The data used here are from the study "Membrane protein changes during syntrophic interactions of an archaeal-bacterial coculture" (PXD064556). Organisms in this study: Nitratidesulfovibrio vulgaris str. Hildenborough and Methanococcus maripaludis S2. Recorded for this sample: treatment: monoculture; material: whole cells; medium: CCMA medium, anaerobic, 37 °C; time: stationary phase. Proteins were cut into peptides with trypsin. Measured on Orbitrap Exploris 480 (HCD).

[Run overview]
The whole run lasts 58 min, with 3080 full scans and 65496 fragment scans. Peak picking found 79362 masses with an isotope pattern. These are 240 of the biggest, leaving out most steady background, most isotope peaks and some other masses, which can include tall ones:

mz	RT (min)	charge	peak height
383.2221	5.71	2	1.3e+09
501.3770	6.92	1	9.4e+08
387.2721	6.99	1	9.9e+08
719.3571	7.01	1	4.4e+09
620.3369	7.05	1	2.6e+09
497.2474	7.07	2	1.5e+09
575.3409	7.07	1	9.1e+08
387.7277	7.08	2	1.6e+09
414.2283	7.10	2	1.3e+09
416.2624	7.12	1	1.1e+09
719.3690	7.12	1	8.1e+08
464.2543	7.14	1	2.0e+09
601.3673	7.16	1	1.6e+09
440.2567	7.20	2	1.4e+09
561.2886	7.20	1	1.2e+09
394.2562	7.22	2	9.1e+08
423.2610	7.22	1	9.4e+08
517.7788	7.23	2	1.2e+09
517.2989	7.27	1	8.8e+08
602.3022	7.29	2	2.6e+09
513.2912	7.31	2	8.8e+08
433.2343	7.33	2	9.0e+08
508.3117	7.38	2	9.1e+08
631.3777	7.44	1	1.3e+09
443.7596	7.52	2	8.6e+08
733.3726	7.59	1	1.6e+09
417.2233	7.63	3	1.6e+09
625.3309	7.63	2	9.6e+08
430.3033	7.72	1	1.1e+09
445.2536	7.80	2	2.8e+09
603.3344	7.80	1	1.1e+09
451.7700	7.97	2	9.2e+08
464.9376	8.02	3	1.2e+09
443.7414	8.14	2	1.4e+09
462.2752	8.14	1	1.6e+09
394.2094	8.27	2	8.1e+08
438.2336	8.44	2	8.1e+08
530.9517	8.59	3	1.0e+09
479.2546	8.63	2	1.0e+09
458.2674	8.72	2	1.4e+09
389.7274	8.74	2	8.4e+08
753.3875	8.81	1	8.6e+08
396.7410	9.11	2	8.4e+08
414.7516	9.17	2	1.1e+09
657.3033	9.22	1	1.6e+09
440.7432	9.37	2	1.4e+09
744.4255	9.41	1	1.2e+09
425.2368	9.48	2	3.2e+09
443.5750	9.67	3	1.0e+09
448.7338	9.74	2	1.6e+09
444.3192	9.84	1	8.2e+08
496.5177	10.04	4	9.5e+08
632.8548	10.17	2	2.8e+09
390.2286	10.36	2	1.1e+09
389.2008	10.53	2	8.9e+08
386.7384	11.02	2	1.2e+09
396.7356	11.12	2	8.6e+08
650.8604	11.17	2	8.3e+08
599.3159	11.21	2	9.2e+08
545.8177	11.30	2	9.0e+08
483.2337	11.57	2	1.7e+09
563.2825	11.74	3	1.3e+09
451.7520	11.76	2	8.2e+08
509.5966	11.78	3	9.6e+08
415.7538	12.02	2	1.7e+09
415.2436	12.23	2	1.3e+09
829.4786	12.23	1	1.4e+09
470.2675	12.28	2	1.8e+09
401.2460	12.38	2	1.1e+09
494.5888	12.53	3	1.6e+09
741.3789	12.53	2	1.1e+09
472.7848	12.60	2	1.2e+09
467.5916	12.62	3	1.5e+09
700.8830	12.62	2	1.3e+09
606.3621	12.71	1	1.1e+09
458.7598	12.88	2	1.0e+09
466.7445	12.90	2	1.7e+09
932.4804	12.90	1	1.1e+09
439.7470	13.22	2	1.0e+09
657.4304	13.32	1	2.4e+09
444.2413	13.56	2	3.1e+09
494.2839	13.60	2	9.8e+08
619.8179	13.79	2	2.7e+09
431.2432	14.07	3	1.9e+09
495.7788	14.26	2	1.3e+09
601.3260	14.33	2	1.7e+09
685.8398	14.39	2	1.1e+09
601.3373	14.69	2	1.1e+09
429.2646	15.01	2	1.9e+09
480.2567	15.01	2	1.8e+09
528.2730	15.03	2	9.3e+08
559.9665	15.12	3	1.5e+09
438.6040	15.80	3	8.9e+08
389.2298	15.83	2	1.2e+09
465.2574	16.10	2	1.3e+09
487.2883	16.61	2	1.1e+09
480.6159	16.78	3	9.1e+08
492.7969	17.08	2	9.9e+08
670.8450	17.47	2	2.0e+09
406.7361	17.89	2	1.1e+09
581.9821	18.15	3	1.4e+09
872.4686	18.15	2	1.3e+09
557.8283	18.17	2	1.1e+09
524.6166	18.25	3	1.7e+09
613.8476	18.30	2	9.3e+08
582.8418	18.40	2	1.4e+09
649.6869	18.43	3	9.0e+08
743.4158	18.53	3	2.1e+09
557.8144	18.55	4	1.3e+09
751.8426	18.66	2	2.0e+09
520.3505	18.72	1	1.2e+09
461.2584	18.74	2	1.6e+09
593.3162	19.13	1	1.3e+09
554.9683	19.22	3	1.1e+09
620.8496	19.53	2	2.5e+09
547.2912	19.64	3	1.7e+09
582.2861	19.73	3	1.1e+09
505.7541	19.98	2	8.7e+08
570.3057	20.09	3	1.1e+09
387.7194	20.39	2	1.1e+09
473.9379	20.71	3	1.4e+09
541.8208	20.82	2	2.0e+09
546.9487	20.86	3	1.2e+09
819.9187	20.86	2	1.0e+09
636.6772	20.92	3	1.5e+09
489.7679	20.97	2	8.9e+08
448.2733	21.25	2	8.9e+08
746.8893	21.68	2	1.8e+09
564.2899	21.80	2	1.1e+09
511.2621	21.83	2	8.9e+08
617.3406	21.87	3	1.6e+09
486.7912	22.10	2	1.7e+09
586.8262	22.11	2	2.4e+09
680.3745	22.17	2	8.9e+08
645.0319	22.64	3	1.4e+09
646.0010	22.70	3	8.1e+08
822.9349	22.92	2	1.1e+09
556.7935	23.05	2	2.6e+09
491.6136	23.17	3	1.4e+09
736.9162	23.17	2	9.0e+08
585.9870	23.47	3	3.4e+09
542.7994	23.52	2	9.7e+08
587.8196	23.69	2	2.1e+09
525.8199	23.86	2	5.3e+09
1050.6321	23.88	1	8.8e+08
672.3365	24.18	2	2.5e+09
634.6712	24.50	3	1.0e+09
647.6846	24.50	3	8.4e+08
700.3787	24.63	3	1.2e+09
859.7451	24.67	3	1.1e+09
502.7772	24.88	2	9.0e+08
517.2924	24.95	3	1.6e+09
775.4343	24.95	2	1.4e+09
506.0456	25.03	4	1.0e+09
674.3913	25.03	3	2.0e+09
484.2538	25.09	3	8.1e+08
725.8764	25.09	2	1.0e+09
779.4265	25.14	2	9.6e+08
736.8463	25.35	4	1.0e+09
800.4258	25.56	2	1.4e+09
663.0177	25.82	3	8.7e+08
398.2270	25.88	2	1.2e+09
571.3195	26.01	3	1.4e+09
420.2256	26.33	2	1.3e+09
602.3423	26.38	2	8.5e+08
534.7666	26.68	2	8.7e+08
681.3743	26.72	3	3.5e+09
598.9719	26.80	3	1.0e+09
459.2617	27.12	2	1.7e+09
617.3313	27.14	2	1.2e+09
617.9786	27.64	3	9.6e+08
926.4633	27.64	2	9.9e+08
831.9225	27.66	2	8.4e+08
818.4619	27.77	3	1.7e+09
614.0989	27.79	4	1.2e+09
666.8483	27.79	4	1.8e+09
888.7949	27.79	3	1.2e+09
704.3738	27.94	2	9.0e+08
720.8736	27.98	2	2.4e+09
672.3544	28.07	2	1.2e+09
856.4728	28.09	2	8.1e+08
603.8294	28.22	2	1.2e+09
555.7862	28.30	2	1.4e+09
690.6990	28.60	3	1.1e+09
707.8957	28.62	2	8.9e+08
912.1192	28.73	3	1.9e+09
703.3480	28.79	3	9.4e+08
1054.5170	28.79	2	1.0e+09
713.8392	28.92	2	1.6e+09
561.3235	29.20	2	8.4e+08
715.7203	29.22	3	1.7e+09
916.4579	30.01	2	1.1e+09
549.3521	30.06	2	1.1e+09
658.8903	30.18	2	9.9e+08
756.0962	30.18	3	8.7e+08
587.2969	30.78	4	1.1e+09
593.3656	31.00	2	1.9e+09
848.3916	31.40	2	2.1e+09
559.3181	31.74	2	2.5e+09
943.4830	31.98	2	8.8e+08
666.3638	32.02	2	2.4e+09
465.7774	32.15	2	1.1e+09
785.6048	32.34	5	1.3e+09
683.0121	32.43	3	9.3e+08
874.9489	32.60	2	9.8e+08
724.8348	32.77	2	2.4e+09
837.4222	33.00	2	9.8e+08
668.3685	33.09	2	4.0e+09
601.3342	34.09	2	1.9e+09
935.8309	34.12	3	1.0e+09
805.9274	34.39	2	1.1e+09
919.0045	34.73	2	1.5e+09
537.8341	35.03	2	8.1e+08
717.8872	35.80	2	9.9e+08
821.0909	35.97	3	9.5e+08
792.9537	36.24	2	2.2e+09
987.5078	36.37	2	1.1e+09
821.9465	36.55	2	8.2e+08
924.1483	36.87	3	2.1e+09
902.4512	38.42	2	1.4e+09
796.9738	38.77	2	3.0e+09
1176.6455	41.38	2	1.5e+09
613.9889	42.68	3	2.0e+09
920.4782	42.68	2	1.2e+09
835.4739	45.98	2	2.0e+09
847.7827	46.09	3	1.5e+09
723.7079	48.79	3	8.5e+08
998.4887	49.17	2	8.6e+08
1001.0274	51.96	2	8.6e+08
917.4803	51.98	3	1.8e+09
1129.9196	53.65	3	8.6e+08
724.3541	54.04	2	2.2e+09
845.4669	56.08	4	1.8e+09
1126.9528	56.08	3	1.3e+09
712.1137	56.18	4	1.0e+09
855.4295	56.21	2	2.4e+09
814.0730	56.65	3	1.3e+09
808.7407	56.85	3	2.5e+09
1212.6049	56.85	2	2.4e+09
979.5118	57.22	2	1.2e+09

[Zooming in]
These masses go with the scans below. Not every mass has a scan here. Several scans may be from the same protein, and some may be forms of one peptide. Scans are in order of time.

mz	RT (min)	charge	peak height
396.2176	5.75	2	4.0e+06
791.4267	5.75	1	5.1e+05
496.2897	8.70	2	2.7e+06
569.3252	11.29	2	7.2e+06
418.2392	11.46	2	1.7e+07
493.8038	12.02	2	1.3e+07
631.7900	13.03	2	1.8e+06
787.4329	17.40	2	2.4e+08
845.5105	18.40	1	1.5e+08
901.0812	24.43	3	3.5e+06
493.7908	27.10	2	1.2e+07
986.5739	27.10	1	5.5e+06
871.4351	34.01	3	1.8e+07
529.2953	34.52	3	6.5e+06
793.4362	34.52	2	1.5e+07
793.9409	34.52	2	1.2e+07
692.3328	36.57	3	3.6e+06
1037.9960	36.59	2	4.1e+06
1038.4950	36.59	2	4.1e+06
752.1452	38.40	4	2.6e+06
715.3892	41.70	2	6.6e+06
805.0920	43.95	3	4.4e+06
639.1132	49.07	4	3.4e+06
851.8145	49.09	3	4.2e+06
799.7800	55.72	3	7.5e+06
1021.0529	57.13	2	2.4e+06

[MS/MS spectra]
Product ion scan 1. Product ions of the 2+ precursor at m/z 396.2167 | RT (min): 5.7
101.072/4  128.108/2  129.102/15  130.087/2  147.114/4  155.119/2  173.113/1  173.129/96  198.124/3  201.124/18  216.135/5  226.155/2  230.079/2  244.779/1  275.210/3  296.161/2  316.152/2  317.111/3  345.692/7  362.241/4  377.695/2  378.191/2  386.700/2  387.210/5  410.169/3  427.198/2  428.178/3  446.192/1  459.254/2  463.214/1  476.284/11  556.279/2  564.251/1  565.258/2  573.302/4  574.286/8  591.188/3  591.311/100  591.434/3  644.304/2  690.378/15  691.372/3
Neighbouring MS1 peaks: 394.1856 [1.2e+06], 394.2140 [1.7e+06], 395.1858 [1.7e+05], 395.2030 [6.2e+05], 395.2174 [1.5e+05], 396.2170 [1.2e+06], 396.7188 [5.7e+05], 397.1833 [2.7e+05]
Call: TVDNSKK
Assignment confidence: 99%
Identified fragments:
m/z 129.102: y1-18
m/z 130.087: y1-17
m/z 147.114: y1
m/z 173.129: a2
m/z 198.124: SK-18 internal
m/z 201.124: b2
m/z 216.135: SK internal
m/z 230.079: DN internal
m/z 275.210: y2
m/z 296.161: y5^2
m/z 316.152: b3
m/z 317.111: DNS internal
m/z 345.692: y6^2
m/z 362.241: y3
m/z 387.210: precursor-18^2
m/z 459.254: y4-17
m/z 476.284: y4
m/z 573.302: y5-18
m/z 574.286: y5-17
m/z 591.311: y5
m/z 690.378: y6

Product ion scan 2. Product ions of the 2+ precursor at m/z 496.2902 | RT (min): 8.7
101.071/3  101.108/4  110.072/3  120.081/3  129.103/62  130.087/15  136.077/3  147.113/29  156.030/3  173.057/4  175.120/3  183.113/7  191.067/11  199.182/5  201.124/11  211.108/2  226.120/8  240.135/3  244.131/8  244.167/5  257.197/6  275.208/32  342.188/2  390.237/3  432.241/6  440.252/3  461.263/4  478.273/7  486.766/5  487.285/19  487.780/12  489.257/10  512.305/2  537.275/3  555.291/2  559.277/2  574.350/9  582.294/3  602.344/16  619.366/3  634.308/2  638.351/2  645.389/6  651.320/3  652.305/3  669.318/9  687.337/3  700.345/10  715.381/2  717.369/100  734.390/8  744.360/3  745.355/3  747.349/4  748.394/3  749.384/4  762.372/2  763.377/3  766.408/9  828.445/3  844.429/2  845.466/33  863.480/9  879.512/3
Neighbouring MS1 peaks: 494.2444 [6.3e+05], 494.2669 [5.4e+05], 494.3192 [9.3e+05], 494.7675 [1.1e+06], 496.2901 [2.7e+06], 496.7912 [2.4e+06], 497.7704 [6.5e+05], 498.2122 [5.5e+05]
Call: RANFLDKK
Assignment confidence: 98%
Identified fragments:
m/z 101.108: immonium K
m/z 120.081: immonium F
m/z 129.103: y1-18
m/z 130.087: y1-17
m/z 147.113: y1
m/z 244.131: DK internal
m/z 257.197: y2-18
m/z 275.208: y2
m/z 342.188: b3
m/z 390.237: y3
m/z 461.263: a4
m/z 487.285: precursor-18^2
m/z 487.780: precursor-17^2
m/z 489.257: b4
m/z 574.350: a5
m/z 602.344: b5
m/z 700.345: b6-17
m/z 717.369: b6
m/z 828.445: b7-17
m/z 845.466: b7

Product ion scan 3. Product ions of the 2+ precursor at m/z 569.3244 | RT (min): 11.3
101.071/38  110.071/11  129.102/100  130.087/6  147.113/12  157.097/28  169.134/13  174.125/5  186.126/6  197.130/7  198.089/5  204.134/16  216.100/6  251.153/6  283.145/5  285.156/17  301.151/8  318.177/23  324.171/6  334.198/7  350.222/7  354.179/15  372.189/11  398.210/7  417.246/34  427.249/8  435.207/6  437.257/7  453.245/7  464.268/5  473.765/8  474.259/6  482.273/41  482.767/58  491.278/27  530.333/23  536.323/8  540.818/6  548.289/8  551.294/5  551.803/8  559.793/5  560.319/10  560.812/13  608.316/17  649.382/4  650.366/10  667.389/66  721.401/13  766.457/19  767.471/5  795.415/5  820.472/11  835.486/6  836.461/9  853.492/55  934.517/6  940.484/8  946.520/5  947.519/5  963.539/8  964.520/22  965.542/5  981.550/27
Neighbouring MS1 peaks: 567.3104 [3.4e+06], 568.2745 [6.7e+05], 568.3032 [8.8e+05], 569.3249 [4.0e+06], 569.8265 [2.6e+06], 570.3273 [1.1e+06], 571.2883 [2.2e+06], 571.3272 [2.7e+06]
Call: GVQSVHIVNGK
Assignment confidence: 99%
Identified fragments:
m/z 101.071: immonium Q
m/z 110.071: immonium H
m/z 129.102: a2
m/z 130.087: y1-17
m/z 147.113: y1
m/z 157.097: b2
m/z 186.126: y2-18
m/z 198.089: QS-18 internal
m/z 204.134: y2
m/z 216.100: QS internal
m/z 251.153: HI internal
m/z 285.156: b3
m/z 301.151: y3-17
m/z 318.177: y3
m/z 334.198: y6^2
m/z 350.222: VHI internal
m/z 354.179: b4-18
m/z 372.189: b4
m/z 417.246: y4
m/z 427.249: y8^2
m/z 453.245: b5-18
m/z 482.273: y9-18^2
m/z 482.767: y9-17^2
m/z 491.278: y9^2
m/z 530.333: y5
m/z 540.818: y10^2
m/z 560.319: precursor-18^2
m/z 560.812: precursor-17^2
m/z 608.316: b6
m/z 650.366: y6-17
m/z 667.389: y6
m/z 721.401: b7
m/z 766.457: y7
m/z 820.472: b8
m/z 835.486: y8-18
m/z 836.461: y8-17
m/z 853.492: y8
m/z 934.517: b9
m/z 963.539: y9-18
m/z 964.520: y9-17
m/z 981.550: y9

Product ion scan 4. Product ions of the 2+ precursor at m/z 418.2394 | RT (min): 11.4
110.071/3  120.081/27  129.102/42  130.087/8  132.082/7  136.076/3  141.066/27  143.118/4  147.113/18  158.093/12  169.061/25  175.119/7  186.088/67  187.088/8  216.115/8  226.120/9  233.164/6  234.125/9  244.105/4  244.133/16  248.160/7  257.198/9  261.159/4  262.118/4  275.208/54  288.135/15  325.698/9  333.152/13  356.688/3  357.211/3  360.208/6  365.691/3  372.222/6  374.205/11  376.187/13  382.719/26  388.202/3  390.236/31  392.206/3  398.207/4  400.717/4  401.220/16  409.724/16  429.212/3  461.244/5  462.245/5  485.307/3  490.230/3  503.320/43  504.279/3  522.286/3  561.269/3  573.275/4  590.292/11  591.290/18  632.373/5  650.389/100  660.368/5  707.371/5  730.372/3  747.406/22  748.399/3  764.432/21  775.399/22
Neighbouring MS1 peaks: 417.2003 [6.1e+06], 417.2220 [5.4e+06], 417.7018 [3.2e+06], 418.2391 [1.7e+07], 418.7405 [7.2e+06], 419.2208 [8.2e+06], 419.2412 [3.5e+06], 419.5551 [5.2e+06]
Against scan 2, this peptide measures about 156.10 Da lighter. Recurring here: that scan's y1, y2 and y3. Shifted by that mass: scan 2's b3 to 186.088 (b2 here), b6 to 561.269 (b5 here).
Call: ANFLDKK
Assignment confidence: 99%
Identified fragments:
m/z 120.081: immonium F
m/z 129.102: y1-18
m/z 130.087: y1-17
m/z 147.113: y1
m/z 158.093: a2
m/z 169.061: b2-17
m/z 186.088: b2
m/z 233.164: FL-28 internal
m/z 234.125: NF-28 internal
m/z 257.198: y2-18
m/z 261.159: FL internal
m/z 262.118: NF internal
m/z 275.208: y2
m/z 325.698: y5^2
m/z 357.211: LDK internal
m/z 372.222: y3-18
m/z 374.205: y6-17^2
m/z 376.187: FLD internal
m/z 382.719: y6^2
m/z 390.236: y3
m/z 409.724: precursor-17^2
m/z 429.212: b4-17
m/z 485.307: y4-18
m/z 490.230: NFLD internal
m/z 503.320: y4
m/z 504.279: FLDK internal
m/z 561.269: b5
m/z 632.373: y5-18
m/z 650.389: y5
m/z 747.406: y6-17
m/z 764.432: y6

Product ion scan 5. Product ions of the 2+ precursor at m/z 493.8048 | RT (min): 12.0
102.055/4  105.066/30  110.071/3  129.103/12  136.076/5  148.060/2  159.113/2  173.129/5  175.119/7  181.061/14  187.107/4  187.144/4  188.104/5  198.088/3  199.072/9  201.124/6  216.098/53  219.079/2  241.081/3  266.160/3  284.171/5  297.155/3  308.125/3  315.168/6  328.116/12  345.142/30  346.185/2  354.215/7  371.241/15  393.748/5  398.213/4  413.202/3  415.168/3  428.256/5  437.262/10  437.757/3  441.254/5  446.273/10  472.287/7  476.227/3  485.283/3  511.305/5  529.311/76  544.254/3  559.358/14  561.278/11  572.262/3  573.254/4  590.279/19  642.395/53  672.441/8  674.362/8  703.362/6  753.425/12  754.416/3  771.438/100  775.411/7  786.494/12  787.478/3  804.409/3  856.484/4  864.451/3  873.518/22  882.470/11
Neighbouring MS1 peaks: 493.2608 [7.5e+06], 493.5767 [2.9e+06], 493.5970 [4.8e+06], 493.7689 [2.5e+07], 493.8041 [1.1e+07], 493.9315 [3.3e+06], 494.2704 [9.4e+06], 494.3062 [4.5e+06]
Call: ISNLLGNKK
Assignment confidence: 99%
Identified fragments:
m/z 129.103: y1-18
m/z 173.129: a2
m/z 201.124: b2
m/z 297.155: b3-18
m/z 315.168: b3
m/z 371.241: y3-18
m/z 393.748: y7^2
m/z 428.256: b4
m/z 437.262: y8^2
m/z 446.273: y4
m/z 559.358: y5
m/z 672.441: y6
m/z 786.494: y7
m/z 856.484: y8-17
m/z 873.518: y8
Probable co-eluting peptide: KGTSTDITLYNHK, 3+, precursor 493.26. Ions: y2 284.171, y3 398.213, y4 561.278, b6 590.279, y5 674.362, b7 703.362, y6 775.411, b8 804.409

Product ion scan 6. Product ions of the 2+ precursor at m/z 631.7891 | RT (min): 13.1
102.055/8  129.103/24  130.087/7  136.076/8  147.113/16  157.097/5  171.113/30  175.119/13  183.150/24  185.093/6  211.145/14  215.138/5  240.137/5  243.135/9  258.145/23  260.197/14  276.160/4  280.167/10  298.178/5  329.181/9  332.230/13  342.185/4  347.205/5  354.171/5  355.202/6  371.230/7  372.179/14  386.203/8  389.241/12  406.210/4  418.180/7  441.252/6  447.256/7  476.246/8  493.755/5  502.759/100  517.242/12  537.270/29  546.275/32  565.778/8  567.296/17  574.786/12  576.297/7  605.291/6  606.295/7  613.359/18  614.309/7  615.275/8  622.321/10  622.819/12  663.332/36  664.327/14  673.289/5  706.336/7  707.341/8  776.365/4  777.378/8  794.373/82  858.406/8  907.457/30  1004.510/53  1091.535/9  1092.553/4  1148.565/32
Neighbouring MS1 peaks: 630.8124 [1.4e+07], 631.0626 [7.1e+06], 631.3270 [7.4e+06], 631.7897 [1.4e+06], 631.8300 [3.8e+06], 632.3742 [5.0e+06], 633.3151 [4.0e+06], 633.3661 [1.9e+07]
Call: EQNNLEEMQK
Assignment confidence: 55%
Competing matches: another sequence or form (45%)
Identified fragments:
m/z 102.055: a1
m/z 129.103: y1-18
m/z 130.087: y1-17
m/z 147.113: y1
m/z 258.145: y2-17
m/z 406.210: y3
m/z 517.242: y4-18
m/z 777.378: y6

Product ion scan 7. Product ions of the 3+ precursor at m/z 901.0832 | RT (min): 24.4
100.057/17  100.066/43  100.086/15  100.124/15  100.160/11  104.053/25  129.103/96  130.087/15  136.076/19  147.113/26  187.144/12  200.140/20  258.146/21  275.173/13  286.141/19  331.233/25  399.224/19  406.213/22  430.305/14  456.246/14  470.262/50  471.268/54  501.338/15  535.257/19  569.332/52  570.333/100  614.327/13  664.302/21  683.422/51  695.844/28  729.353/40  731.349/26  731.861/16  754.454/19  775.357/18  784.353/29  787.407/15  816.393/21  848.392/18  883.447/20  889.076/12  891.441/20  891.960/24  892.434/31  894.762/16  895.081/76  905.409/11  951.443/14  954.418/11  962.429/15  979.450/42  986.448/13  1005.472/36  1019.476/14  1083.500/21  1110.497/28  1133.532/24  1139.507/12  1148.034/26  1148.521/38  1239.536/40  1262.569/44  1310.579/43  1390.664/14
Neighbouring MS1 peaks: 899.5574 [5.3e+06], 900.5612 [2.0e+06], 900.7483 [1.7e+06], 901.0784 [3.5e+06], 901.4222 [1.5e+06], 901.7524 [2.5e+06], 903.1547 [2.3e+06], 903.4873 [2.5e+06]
Call: SREGALDSYMEAKEQNNLEEMQK isolated at M+1
Assignment confidence: 99%
Identified fragments:
m/z 104.053: immonium M
m/z 129.103: y1-18
m/z 130.087: y1-17
m/z 136.076: immonium Y
m/z 147.113: y1
m/z 200.140: AK internal
m/z 258.146: y2-17
m/z 275.173: y2
m/z 406.213: y3
m/z 535.257: y4
m/z 614.327: b6
m/z 664.302: y5
m/z 695.844: y11^2
m/z 729.353: b7
m/z 731.349: y12^2
m/z 775.357: b14-18^2
m/z 784.353: b14^2
m/z 816.393: b8
m/z 848.392: b15^2
m/z 891.441: y7
m/z 895.081: precursor-17^3
m/z 905.409: b16^2
m/z 962.429: b17^2
m/z 979.450: b9
m/z 986.448: y16^2
m/z 1005.472: y8
m/z 1083.500: b19^2
m/z 1110.497: b10
m/z 1133.532: y9
m/z 1139.507: b20-17^2
m/z 1148.034: b20^2
m/z 1239.536: b11
m/z 1262.569: y10
m/z 1310.579: b12
m/z 1390.664: y11

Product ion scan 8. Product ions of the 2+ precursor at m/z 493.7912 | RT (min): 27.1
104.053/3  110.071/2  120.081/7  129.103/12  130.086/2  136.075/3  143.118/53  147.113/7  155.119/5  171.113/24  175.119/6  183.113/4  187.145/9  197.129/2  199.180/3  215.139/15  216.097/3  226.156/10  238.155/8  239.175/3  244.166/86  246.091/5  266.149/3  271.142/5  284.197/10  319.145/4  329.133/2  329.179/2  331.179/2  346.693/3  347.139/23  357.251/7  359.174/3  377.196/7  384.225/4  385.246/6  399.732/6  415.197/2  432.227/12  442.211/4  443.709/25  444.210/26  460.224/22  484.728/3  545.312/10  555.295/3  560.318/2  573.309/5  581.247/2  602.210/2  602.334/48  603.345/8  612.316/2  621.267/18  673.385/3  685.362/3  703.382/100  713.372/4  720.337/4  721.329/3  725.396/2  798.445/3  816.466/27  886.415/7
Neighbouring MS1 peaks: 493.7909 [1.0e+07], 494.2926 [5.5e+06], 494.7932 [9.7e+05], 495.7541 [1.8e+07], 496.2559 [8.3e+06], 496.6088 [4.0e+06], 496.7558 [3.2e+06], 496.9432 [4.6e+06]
Call: GLITGGMIPK
Assignment confidence: 99%
Identified fragments:
m/z 104.053: immonium M
m/z 129.103: y1-18
m/z 130.086: y1-17
m/z 143.118: a2
m/z 147.113: y1
m/z 171.113: b2
m/z 187.145: IT-28 internal
m/z 197.129: IT-18 internal
m/z 215.139: IT internal
m/z 216.097: TGG internal
m/z 226.156: y2-18
m/z 244.166: y2
m/z 246.091: GGM internal
m/z 284.197: b3
m/z 347.139: TGGM internal
m/z 357.251: y3
m/z 359.174: GGMI internal
m/z 385.246: b4
m/z 399.732: y8-18^2
m/z 545.312: y5
m/z 602.334: y6
m/z 612.316: b7-18
m/z 703.382: y7
m/z 725.396: b8-18
m/z 816.466: y8

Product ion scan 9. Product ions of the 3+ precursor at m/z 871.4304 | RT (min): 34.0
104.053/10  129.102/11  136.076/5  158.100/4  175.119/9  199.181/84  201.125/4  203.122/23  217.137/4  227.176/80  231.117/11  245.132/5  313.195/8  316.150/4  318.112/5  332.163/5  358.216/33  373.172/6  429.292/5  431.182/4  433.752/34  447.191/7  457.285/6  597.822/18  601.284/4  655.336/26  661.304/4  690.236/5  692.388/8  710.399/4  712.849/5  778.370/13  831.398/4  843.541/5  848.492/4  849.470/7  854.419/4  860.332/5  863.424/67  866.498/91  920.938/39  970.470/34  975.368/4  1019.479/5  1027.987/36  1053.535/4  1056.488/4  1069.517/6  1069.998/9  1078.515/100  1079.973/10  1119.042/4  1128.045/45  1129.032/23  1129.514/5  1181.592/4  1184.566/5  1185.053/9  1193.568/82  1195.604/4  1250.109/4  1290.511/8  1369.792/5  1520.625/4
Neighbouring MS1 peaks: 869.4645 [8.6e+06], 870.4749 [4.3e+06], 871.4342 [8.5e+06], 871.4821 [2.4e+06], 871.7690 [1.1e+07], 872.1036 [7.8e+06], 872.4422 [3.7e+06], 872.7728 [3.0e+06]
Call: LIMVTDVDGIMDDVNDPSTLHRR
Assignment confidence: 99%
Identified fragments:
m/z 104.053: immonium M
m/z 175.119: y1
m/z 199.181: a2
m/z 201.125: VT internal
m/z 203.122: MV-28 internal
m/z 217.137: IM-28 internal
m/z 227.176: b2
m/z 231.117: MV internal
m/z 245.132: IM internal
m/z 316.150: VTD internal
m/z 332.163: MVT internal
m/z 358.216: b3
m/z 429.292: a4
m/z 433.752: y7^2
m/z 447.191: MVTD internal
m/z 457.285: b4
m/z 597.822: y10^2
m/z 655.336: y11^2
m/z 692.388: PSTLHR internal
m/z 712.849: y12^2
m/z 778.370: y13^2
m/z 848.492: y7-18
m/z 849.470: y7-17
m/z 854.419: y15-18^2
m/z 863.424: y15^2
m/z 866.498: y7
m/z 920.938: y16^2
m/z 970.470: y17^2
m/z 1019.479: y18-17^2
m/z 1027.987: y18^2
m/z 1069.998: y19-17^2
m/z 1078.515: y19^2
m/z 1119.042: y20-18^2
m/z 1128.045: y20^2
m/z 1184.566: y21-18^2
m/z 1185.053: y21-17^2
m/z 1193.568: y21^2
m/z 1250.109: y22^2

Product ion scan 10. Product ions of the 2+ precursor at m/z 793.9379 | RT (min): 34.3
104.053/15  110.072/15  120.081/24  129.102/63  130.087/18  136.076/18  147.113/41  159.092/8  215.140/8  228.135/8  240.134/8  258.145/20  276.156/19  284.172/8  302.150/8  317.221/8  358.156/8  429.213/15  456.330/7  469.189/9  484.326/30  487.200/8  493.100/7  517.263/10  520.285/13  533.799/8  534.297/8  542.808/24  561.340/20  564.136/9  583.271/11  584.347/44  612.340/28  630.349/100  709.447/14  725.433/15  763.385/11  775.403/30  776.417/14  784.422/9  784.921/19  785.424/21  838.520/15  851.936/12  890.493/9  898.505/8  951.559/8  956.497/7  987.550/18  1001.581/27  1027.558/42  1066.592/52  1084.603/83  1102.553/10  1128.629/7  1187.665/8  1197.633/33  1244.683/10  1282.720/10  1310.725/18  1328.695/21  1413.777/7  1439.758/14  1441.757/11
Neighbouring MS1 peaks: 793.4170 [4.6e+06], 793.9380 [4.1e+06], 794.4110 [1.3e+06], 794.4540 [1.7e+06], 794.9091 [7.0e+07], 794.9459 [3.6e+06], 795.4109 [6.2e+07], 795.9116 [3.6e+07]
Call: RLTIPQIEDMIEK isolated at M+1
Assignment confidence: 99%
Identified fragments:
m/z 104.053: immonium M
m/z 129.102: y1-18
m/z 130.087: y1-17
m/z 147.113: y1
m/z 258.145: y2-18
m/z 276.156: y2
m/z 456.330: a4
m/z 484.326: b4
m/z 520.285: y4
m/z 533.799: b9^2
m/z 534.297: b9^2 isotope
m/z 583.271: PQIED internal
m/z 784.921: precursor-17^2
m/z 785.424: precursor-17^2 isotope
m/z 951.559: b8
m/z 1066.592: b9
m/z 1102.553: y9
m/z 1197.633: b10
m/z 1282.720: a11
m/z 1310.725: b11
m/z 1439.758: b12

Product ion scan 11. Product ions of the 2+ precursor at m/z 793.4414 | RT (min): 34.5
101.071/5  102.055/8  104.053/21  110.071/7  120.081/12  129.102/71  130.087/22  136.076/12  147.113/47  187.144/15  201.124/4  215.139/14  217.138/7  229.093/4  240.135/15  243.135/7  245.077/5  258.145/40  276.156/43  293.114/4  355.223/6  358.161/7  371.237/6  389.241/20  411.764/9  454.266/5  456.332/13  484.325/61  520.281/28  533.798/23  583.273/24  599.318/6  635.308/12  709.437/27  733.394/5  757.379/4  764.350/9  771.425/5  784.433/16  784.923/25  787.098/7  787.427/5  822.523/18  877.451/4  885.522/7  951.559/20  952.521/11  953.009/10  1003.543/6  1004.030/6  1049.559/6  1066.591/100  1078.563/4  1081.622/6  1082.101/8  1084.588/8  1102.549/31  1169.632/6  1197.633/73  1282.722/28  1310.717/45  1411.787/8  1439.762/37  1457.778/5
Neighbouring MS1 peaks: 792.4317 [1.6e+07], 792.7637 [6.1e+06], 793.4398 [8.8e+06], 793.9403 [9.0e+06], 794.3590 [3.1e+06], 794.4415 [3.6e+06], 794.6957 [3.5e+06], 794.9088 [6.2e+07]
Call: RLTIPQIEDMIEK
Assignment confidence: 99%
Identified fragments:
m/z 101.071: immonium Q
m/z 102.055: immonium E
m/z 104.053: immonium M
m/z 129.102: y1-18
m/z 130.087: y1-17
m/z 147.113: y1
m/z 187.144: LT-28 internal
m/z 215.139: LT internal
m/z 243.135: IE internal
m/z 245.077: ED internal
m/z 258.145: y2-18
m/z 276.156: y2
m/z 355.223: b6^2
m/z 358.161: IED internal
m/z 371.237: b3
m/z 389.241: y3
m/z 411.764: b7^2
m/z 456.332: a4
m/z 484.325: b4
m/z 520.281: y4
m/z 533.798: b9^2
m/z 583.273: PQIED internal
m/z 599.318: b10^2
m/z 635.308: y5
m/z 709.437: b6
m/z 764.350: y6
m/z 784.433: precursor-18^2
m/z 784.923: precursor-17^2
m/z 822.523: b7
m/z 951.559: b8
m/z 1049.559: b9-17
m/z 1066.591: b9
m/z 1102.549: y9
m/z 1169.632: a10
m/z 1197.633: b10
m/z 1282.722: a11
m/z 1310.717: b11
m/z 1439.762: b12

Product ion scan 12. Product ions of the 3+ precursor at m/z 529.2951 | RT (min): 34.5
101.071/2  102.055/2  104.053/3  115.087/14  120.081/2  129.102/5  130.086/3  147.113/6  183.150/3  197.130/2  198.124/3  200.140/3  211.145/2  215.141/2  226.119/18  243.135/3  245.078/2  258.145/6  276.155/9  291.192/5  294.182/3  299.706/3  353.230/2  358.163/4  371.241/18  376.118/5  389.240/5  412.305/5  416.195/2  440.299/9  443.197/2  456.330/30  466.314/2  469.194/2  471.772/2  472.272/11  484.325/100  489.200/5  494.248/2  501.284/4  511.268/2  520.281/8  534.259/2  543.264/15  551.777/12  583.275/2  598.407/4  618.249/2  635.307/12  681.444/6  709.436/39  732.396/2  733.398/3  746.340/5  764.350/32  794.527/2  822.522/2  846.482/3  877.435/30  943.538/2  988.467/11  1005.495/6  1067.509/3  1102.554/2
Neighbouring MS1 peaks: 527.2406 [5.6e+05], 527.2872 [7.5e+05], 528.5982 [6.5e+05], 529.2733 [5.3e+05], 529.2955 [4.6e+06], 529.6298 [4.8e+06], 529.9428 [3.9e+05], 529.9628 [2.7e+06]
Same neutral mass as scan 11, at another charge and at about the same time. Shared peaks include scan 11's b7, y1, y2, y3, y4, y5, y6 and y9.
Call: RLTIPQIEDMIEK
Assignment confidence: 99%
Identified fragments:
m/z 101.071: immonium Q
m/z 102.055: immonium E
m/z 104.053: immonium M
m/z 129.102: y1-18
m/z 130.086: y1-17
m/z 147.113: y1
m/z 183.150: IP-28 internal
m/z 197.130: LT-18 internal
m/z 198.124: PQ-28 internal
m/z 211.145: IP internal
m/z 215.141: LT internal
m/z 226.119: PQ internal
m/z 243.135: IE internal
m/z 245.078: ED internal
m/z 258.145: y2-18
m/z 276.155: y2
m/z 291.192: b5^2
m/z 353.230: b3-18
m/z 358.163: IED internal
m/z 371.241: b3
m/z 376.118: EDM internal
m/z 389.240: y3
m/z 456.330: a4
m/z 466.314: b4-18
m/z 484.325: b4
m/z 489.200: IEDM internal
m/z 494.248: y8-18^2
m/z 520.281: y4
m/z 543.264: y9-17^2
m/z 551.777: y9^2
m/z 583.275: PQIED internal
m/z 635.307: y5
m/z 681.444: a6
m/z 709.436: b6
m/z 746.340: y6-18
m/z 764.350: y6
m/z 794.527: a7
m/z 822.522: b7
m/z 877.435: y7
m/z 988.467: y8-17
m/z 1005.495: y8
m/z 1102.554: y9

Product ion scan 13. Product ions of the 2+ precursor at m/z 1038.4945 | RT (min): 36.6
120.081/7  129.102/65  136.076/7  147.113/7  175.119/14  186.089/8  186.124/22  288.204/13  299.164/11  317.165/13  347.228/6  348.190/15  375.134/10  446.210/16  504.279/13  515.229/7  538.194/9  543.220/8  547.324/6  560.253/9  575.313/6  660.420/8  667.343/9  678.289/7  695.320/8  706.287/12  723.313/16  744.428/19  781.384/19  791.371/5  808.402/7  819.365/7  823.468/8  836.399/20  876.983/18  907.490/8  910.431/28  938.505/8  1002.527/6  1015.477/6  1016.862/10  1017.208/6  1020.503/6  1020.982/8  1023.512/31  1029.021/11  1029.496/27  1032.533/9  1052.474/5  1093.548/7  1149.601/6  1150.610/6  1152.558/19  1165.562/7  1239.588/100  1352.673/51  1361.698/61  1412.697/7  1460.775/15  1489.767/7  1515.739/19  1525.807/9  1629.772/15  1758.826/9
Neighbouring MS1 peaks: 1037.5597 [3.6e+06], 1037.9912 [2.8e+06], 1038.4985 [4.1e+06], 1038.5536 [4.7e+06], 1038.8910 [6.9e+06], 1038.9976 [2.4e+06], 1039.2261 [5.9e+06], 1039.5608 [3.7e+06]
Call: GKMENYISEIENYSEIR isolated at M+1
Assignment confidence: 99%
Identified fragments:
m/z 136.076: immonium Y
m/z 175.119: y1
m/z 186.124: b2
m/z 288.204: y2
m/z 317.165: b3
m/z 375.134: MEN internal
m/z 446.210: b4
m/z 504.279: y4
m/z 543.220: b5-17
m/z 560.253: b5
m/z 667.343: y5
m/z 695.320: a6
m/z 706.287: b6-17
m/z 723.313: b6
m/z 781.384: y6
m/z 808.402: a7
m/z 836.399: b7
m/z 910.431: y7
m/z 1023.512: y8
m/z 1052.474: b9
m/z 1152.558: y9
m/z 1165.562: b10
m/z 1239.588: y10
m/z 1352.673: y11
m/z 1515.739: y12
m/z 1629.772: y13
m/z 1758.826: y14

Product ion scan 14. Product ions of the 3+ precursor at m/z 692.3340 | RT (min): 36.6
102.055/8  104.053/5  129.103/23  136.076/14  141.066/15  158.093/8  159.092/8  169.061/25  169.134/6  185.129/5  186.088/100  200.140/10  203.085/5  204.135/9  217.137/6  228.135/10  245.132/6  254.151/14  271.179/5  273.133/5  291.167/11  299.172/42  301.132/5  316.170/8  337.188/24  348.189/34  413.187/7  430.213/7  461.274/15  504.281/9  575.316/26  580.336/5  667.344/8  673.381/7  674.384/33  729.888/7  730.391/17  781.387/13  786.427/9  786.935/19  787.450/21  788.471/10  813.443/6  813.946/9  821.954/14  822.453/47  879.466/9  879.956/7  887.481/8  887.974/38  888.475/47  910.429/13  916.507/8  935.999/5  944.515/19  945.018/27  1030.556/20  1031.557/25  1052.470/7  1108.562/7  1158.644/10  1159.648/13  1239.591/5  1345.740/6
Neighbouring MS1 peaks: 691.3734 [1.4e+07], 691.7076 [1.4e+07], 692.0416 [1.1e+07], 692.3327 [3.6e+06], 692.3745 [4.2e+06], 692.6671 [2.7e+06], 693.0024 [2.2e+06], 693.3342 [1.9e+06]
Call: GKMENYISEIENYSEIR
Assignment confidence: 90%
Identified fragments:
m/z 102.055: immonium E
m/z 104.053: immonium M
m/z 136.076: immonium Y
m/z 158.093: y1-17
m/z 271.179: y2-17
m/z 504.281: y4
m/z 667.344: y5
m/z 781.387: y6
m/z 910.429: y7
m/z 1052.470: b9
m/z 1239.591: y10
Probable co-eluting peptide: ANLMALNWKNEIVNIGSGK, 3+, precursor 691.37. Ions: b2 186.088, y2 204.135, y3 291.167, b3 299.172, y4 348.189, b4 430.213, y5 461.274, y6 575.316, y7 674.384, y10 1030.556

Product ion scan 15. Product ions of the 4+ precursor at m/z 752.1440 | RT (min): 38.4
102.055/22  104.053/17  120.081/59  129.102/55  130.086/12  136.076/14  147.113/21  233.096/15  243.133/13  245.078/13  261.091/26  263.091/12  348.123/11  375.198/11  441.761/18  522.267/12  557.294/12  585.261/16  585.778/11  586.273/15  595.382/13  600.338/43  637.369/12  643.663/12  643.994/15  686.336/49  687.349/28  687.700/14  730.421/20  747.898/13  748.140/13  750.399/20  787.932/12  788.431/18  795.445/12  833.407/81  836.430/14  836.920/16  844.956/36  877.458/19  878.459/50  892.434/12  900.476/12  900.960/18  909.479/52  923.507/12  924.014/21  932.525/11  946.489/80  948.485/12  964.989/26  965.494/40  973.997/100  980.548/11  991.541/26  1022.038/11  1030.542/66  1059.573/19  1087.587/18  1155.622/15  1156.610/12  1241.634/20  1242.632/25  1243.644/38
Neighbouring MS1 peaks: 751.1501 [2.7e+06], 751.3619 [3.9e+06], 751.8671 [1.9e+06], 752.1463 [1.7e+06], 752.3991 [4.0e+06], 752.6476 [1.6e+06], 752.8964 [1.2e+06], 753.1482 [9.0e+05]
Call: KDELAEFLIEENDFSKDRILPNIEK
Assignment confidence: 99%
Identified fragments:
m/z 102.055: immonium E
m/z 120.081: immonium F
m/z 129.102: y1-18
m/z 130.086: y1-17
m/z 147.113: y1
m/z 243.133: EL internal
m/z 245.078: DE internal
m/z 557.294: b5
m/z 600.338: y5
m/z 686.336: b6
m/z 730.421: y12^2
m/z 787.932: y13^2
m/z 788.431: y13^2 isotope
m/z 833.407: b7
m/z 836.430: y14-17^2
m/z 844.956: y14^2
m/z 878.459: y22^3
m/z 900.476: y15-18^2
m/z 900.960: y15-17^2
m/z 909.479: y15^2
m/z 946.489: b8
m/z 964.989: y16-18^2
m/z 965.494: y16-17^2
m/z 973.997: y16^2
m/z 1022.038: y17-17^2
m/z 1030.542: y17^2
m/z 1059.573: b9
m/z 1243.644: b21-17^2
Probable co-eluting peptide: MESYIQNLFAER, 2+, precursor 750.86. Ions: b2 261.091, b3 348.123, y3 375.198, y4 522.267, y7 877.458

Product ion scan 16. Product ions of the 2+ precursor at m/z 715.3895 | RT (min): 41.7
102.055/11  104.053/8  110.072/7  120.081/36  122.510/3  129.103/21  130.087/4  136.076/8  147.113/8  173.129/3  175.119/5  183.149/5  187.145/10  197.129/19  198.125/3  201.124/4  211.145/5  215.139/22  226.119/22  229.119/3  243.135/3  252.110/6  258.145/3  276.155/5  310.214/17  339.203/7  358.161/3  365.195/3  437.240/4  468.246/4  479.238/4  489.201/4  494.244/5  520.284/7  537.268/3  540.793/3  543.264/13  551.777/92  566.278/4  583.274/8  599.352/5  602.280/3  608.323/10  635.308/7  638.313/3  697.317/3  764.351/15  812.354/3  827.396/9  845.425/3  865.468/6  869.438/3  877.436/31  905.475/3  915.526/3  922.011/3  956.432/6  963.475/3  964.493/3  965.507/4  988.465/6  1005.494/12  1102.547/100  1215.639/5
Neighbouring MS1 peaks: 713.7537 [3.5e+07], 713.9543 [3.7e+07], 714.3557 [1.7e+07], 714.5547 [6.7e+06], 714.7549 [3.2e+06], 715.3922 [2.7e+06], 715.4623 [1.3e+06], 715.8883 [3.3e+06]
Relative to scan 12, the neutral mass is about 156.10 Da lighter. The peaks in common include scan 12's y2, y4, y5, y6, y7, y8, y9 and y9^2. Shifted by that mass: that scan's b3 to 215.139 (b2 here).
Call: LTIPQIEDMIEK
Assignment confidence: 99%
Identified fragments:
m/z 102.055: immonium E
m/z 104.053: immonium M
m/z 129.103: y1-18
m/z 130.087: y1-17
m/z 147.113: y1
m/z 183.149: IP-28 internal
m/z 187.145: a2
m/z 197.129: b2-18
m/z 198.125: PQ-28 internal
m/z 211.145: IP internal
m/z 215.139: b2
m/z 226.119: PQ internal
m/z 243.135: IE internal
m/z 258.145: y2-18
m/z 276.155: y2
m/z 310.214: b3-18
m/z 339.203: IPQ internal
m/z 358.161: IED internal
m/z 468.246: PQIE internal
m/z 489.201: IEDM internal
m/z 494.244: y8-18^2
m/z 520.284: y4
m/z 543.264: y9-17^2
m/z 551.777: y9^2
m/z 583.274: PQIED internal
m/z 608.323: y10^2
m/z 635.308: y5
m/z 764.351: y6
m/z 877.436: y7
m/z 988.465: y8-17
m/z 1005.494: y8
m/z 1102.547: y9
m/z 1215.639: y10

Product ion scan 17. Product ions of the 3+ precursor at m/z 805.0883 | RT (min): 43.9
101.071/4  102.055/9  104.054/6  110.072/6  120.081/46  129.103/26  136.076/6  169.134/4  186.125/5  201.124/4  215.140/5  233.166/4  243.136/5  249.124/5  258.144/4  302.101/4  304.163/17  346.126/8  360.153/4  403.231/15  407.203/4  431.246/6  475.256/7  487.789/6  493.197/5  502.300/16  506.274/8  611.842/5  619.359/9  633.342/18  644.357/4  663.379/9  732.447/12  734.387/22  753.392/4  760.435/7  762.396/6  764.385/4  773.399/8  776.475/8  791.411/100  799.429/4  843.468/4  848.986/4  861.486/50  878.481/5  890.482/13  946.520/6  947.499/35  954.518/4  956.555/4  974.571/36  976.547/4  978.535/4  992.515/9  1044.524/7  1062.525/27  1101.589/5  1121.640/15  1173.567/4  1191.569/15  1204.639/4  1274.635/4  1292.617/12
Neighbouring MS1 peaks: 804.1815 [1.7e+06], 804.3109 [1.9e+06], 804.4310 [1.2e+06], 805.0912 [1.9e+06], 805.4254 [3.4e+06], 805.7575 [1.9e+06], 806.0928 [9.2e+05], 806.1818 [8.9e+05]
Call: TPHAVLLEIFTEDGVGTMVVRE
Assignment confidence: 99%
Identified fragments:
m/z 102.055: immonium E
m/z 104.054: immonium M
m/z 110.072: immonium H
m/z 120.081: immonium F
m/z 215.140: LE-28 internal
m/z 243.136: LE internal
m/z 249.124: FT internal
m/z 258.144: VGT internal
m/z 302.101: EDG internal
m/z 304.163: y2
m/z 346.126: TED internal
m/z 403.231: y3
m/z 407.203: b4
m/z 431.246: b8^2
m/z 487.789: b9^2
m/z 493.197: FTED internal
m/z 502.300: y4
m/z 506.274: b5
m/z 611.842: b11^2
m/z 619.359: b6
m/z 633.342: y5
m/z 732.447: b7
m/z 734.387: y6
m/z 753.392: b14-18^2
m/z 762.396: b14^2
m/z 773.399: y7-18
m/z 791.411: y7
m/z 843.468: b8-18
m/z 861.486: b8
m/z 890.482: y8
m/z 947.499: y9
m/z 956.555: b9-18
m/z 974.571: b9
m/z 1044.524: y10-18
m/z 1062.525: y10
m/z 1121.640: b10
m/z 1173.567: y11-18
m/z 1191.569: y11
m/z 1292.617: y12

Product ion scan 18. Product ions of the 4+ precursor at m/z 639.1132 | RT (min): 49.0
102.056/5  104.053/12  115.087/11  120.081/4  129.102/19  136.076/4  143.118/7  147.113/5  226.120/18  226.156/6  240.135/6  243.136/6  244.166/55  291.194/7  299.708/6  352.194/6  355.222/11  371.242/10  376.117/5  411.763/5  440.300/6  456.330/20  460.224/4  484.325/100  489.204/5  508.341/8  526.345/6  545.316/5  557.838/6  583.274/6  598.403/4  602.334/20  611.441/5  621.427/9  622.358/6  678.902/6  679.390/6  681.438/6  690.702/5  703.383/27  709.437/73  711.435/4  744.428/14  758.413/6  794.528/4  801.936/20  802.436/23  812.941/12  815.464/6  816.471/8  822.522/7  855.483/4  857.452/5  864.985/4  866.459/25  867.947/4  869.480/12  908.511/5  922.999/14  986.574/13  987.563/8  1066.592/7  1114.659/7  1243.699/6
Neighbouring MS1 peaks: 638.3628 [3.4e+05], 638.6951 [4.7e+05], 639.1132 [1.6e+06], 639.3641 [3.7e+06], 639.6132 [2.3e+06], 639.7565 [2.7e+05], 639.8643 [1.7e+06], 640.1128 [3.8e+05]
Against scan 11, the neutral mass is about 967.56 Da heavier. Recurring here: that scan's b3, b4, b6, b6^2, b7, b7^2, b9 and y1. Shifted by that mass: that scan's y2 to 1243.699 (y12 here).
Call: RLTIPQIEDMIEKGLITGGMIPK
Assignment confidence: 99%
Identified fragments:
m/z 102.056: immonium E
m/z 104.053: immonium M
m/z 129.102: y1-18
m/z 147.113: y1
m/z 226.120: PQ internal
m/z 226.156: y2-18
m/z 243.136: IE internal
m/z 244.166: y2
m/z 291.194: b5^2
m/z 352.194: y7^2
m/z 355.222: b6^2
m/z 371.242: b3
m/z 376.117: EDM internal
m/z 411.763: b7^2
m/z 456.330: a4
m/z 484.325: b4
m/z 489.204: IEDM internal
m/z 545.316: y5
m/z 557.838: y11^2
m/z 583.274: PQIED internal
m/z 602.334: y6
m/z 622.358: y12^2
m/z 678.902: y13^2
m/z 681.438: a6
m/z 690.702: y19^3
m/z 703.383: y7
m/z 709.437: b6
m/z 744.428: y14^2
m/z 794.528: a7
m/z 801.936: y15^2
m/z 802.436: y15^2 isotope
m/z 812.941: b14^2
m/z 816.471: y8
m/z 822.522: b7
m/z 857.452: y16-18^2
m/z 866.459: y16^2
m/z 869.480: b15^2
m/z 922.999: y17^2
m/z 986.574: y10
m/z 1066.592: b9
m/z 1114.659: y11
m/z 1243.699: y12

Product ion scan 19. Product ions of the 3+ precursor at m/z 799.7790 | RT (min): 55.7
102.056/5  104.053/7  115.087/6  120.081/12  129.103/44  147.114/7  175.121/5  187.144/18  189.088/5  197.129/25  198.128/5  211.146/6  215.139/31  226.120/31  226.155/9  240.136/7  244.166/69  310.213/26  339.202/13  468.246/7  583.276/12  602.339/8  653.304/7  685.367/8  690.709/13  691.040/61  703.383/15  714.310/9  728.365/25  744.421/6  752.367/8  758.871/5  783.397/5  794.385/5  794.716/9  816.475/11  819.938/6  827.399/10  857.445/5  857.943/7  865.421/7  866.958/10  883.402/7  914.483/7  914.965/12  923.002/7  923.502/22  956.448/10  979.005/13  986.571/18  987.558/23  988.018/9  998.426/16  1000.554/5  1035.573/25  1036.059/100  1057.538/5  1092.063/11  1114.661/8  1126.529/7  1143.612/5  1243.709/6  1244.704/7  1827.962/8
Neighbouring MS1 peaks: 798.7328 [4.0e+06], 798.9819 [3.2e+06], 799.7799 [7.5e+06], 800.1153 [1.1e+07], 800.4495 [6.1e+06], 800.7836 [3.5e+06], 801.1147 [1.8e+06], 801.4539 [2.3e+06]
Relative to scan 18, the neutral mass is about 156.11 Da lighter. The peaks in common include scan 18's y7, y8, y10, y11, y12, y14^2, y17^2 and y19^3. Moved by the same mass: that scan's b3 to 215.139 (b2 here).
Call: LTIPQIEDMIEKGLITGGMIPK
Assignment confidence: 99%
Identified fragments:
m/z 102.056: immonium E
m/z 104.053: immonium M
m/z 129.103: y1-18
m/z 147.114: y1
m/z 187.144: a2
m/z 197.129: b2-18
m/z 215.139: b2
m/z 226.155: y2-18
m/z 244.166: y2
m/z 310.213: b3-18
m/z 339.202: IPQ internal
m/z 468.246: PQIE internal
m/z 583.276: PQIED internal
m/z 602.339: y6
m/z 685.367: y7-18
m/z 690.709: y19^3
m/z 703.383: y7
m/z 714.310: PQIEDM internal
m/z 744.421: y14^2
m/z 816.475: y8
m/z 857.445: y16-18^2
m/z 857.943: y16-17^2
m/z 914.483: y17-17^2
m/z 923.002: y17^2
m/z 986.571: y10
m/z 1035.573: y19^2
m/z 1114.661: y11
m/z 1243.709: y12
m/z 1244.704: y12 isotope
m/z 1827.962: y17-17

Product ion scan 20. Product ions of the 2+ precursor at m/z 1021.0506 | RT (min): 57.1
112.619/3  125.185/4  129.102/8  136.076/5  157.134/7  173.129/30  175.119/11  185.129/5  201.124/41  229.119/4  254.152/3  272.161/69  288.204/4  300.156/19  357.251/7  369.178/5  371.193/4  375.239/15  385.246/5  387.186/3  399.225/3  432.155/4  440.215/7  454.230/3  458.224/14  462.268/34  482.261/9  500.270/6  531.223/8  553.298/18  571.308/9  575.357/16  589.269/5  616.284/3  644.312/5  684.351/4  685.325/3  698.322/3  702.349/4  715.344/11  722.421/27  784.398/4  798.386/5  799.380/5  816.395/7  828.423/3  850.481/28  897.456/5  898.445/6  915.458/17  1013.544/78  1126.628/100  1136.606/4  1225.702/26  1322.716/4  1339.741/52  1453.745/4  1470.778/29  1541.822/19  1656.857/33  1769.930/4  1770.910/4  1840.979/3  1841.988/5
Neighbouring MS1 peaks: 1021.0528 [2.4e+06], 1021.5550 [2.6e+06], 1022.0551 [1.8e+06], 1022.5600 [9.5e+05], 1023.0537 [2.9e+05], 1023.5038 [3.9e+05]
Call: TVAIDAMNVIYQFLSSIR
Assignment confidence: 99%
Identified fragments:
m/z 136.076: immonium Y
m/z 157.134: AI-28 internal
m/z 173.129: a2
m/z 175.119: y1
m/z 185.129: AI internal
m/z 201.124: b2
m/z 229.119: ID internal
m/z 254.152: b3-18
m/z 272.161: b3
m/z 288.204: y2
m/z 300.156: AID internal
m/z 357.251: a4
m/z 371.193: AIDA internal
m/z 375.239: y3
m/z 385.246: b4
m/z 399.225: VAID internal
m/z 432.155: DAMN internal
m/z 462.268: y4
m/z 482.261: b5-18
m/z 500.270: b5
m/z 553.298: b6-18
m/z 571.308: b6
m/z 575.357: y5
m/z 702.349: b7
m/z 722.421: y6
m/z 798.386: b8-18
m/z 816.395: b8
m/z 850.481: y7
m/z 897.456: b9-18
m/z 898.445: b9-17
m/z 915.458: b9
m/z 1013.544: y8
m/z 1126.628: y9
m/z 1225.702: y10
m/z 1322.716: y11-17
m/z 1339.741: y11
m/z 1453.745: y12-17
m/z 1470.778: y12
m/z 1541.822: y13
m/z 1656.857: y14
m/z 1769.930: y15
m/z 1840.979: y16
m/z 1841.988: y16 isotope

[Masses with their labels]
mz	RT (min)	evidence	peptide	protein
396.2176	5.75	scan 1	TVDNSKK	fen-1
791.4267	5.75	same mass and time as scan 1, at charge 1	TVDNSKK	fen-1
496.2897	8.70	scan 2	RANFLDKK	fen-1
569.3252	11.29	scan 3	GVQSVHIVNGK	argB
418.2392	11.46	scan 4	ANFLDKK	fen-1
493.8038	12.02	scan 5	ISNLLGNKK	fen-1
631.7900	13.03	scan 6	EQNNLEEMQK (uncertain)	fen-1, if the peptide is right
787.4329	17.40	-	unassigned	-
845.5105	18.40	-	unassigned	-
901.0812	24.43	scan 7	SREGALDSYMEAKEQNNLEEMQK isolated at M+1	fen-1
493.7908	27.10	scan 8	GLITGGMIPK	argB
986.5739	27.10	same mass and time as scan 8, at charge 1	GLITGGMIPK	argB
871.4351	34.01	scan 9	LIMVTDVDGIMDDVNDPSTLHRR	argB
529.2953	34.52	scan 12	RLTIPQIEDMIEK	argB
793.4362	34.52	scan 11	RLTIPQIEDMIEK	argB
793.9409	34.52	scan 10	RLTIPQIEDMIEK isolated at M+1	argB
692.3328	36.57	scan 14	GKMENYISEIENYSEIR	fen-1
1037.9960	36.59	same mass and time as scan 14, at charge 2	GKMENYISEIENYSEIR	fen-1
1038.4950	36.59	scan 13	GKMENYISEIENYSEIR isolated at M+1	fen-1
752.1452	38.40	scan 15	KDELAEFLIEENDFSKDRILPNIEK	fen-1
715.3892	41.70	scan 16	LTIPQIEDMIEK	argB
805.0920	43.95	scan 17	TPHAVLLEIFTEDGVGTMVVRE	argB
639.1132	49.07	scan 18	RLTIPQIEDMIEKGLITGGMIPK	argB
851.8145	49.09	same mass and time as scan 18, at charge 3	RLTIPQIEDMIEKGLITGGMIPK	argB
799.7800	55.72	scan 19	LTIPQIEDMIEKGLITGGMIPK	argB
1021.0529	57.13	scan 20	TVAIDAMNVIYQFLSSIR	fen-1

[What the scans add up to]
- Scans 1, 2, 4, 5, 7, 13, 14, 15 and 20: 8 peptides of Flap endonuclease 1 (fen-1, Q6LXN6). These scans cover residues 23-40, 97-119, 123-137, 245-261 and 282-315 of its 324 residues. Scan 6 may belong here too.
- Scans 3, 8, 9, 10, 11, 12, 16, 17, 18 and 19: 8 peptides of Acetylglutamate kinase (argB, Q6M154). These scans cover residues 207-251 and 262-294 of its 294 residues.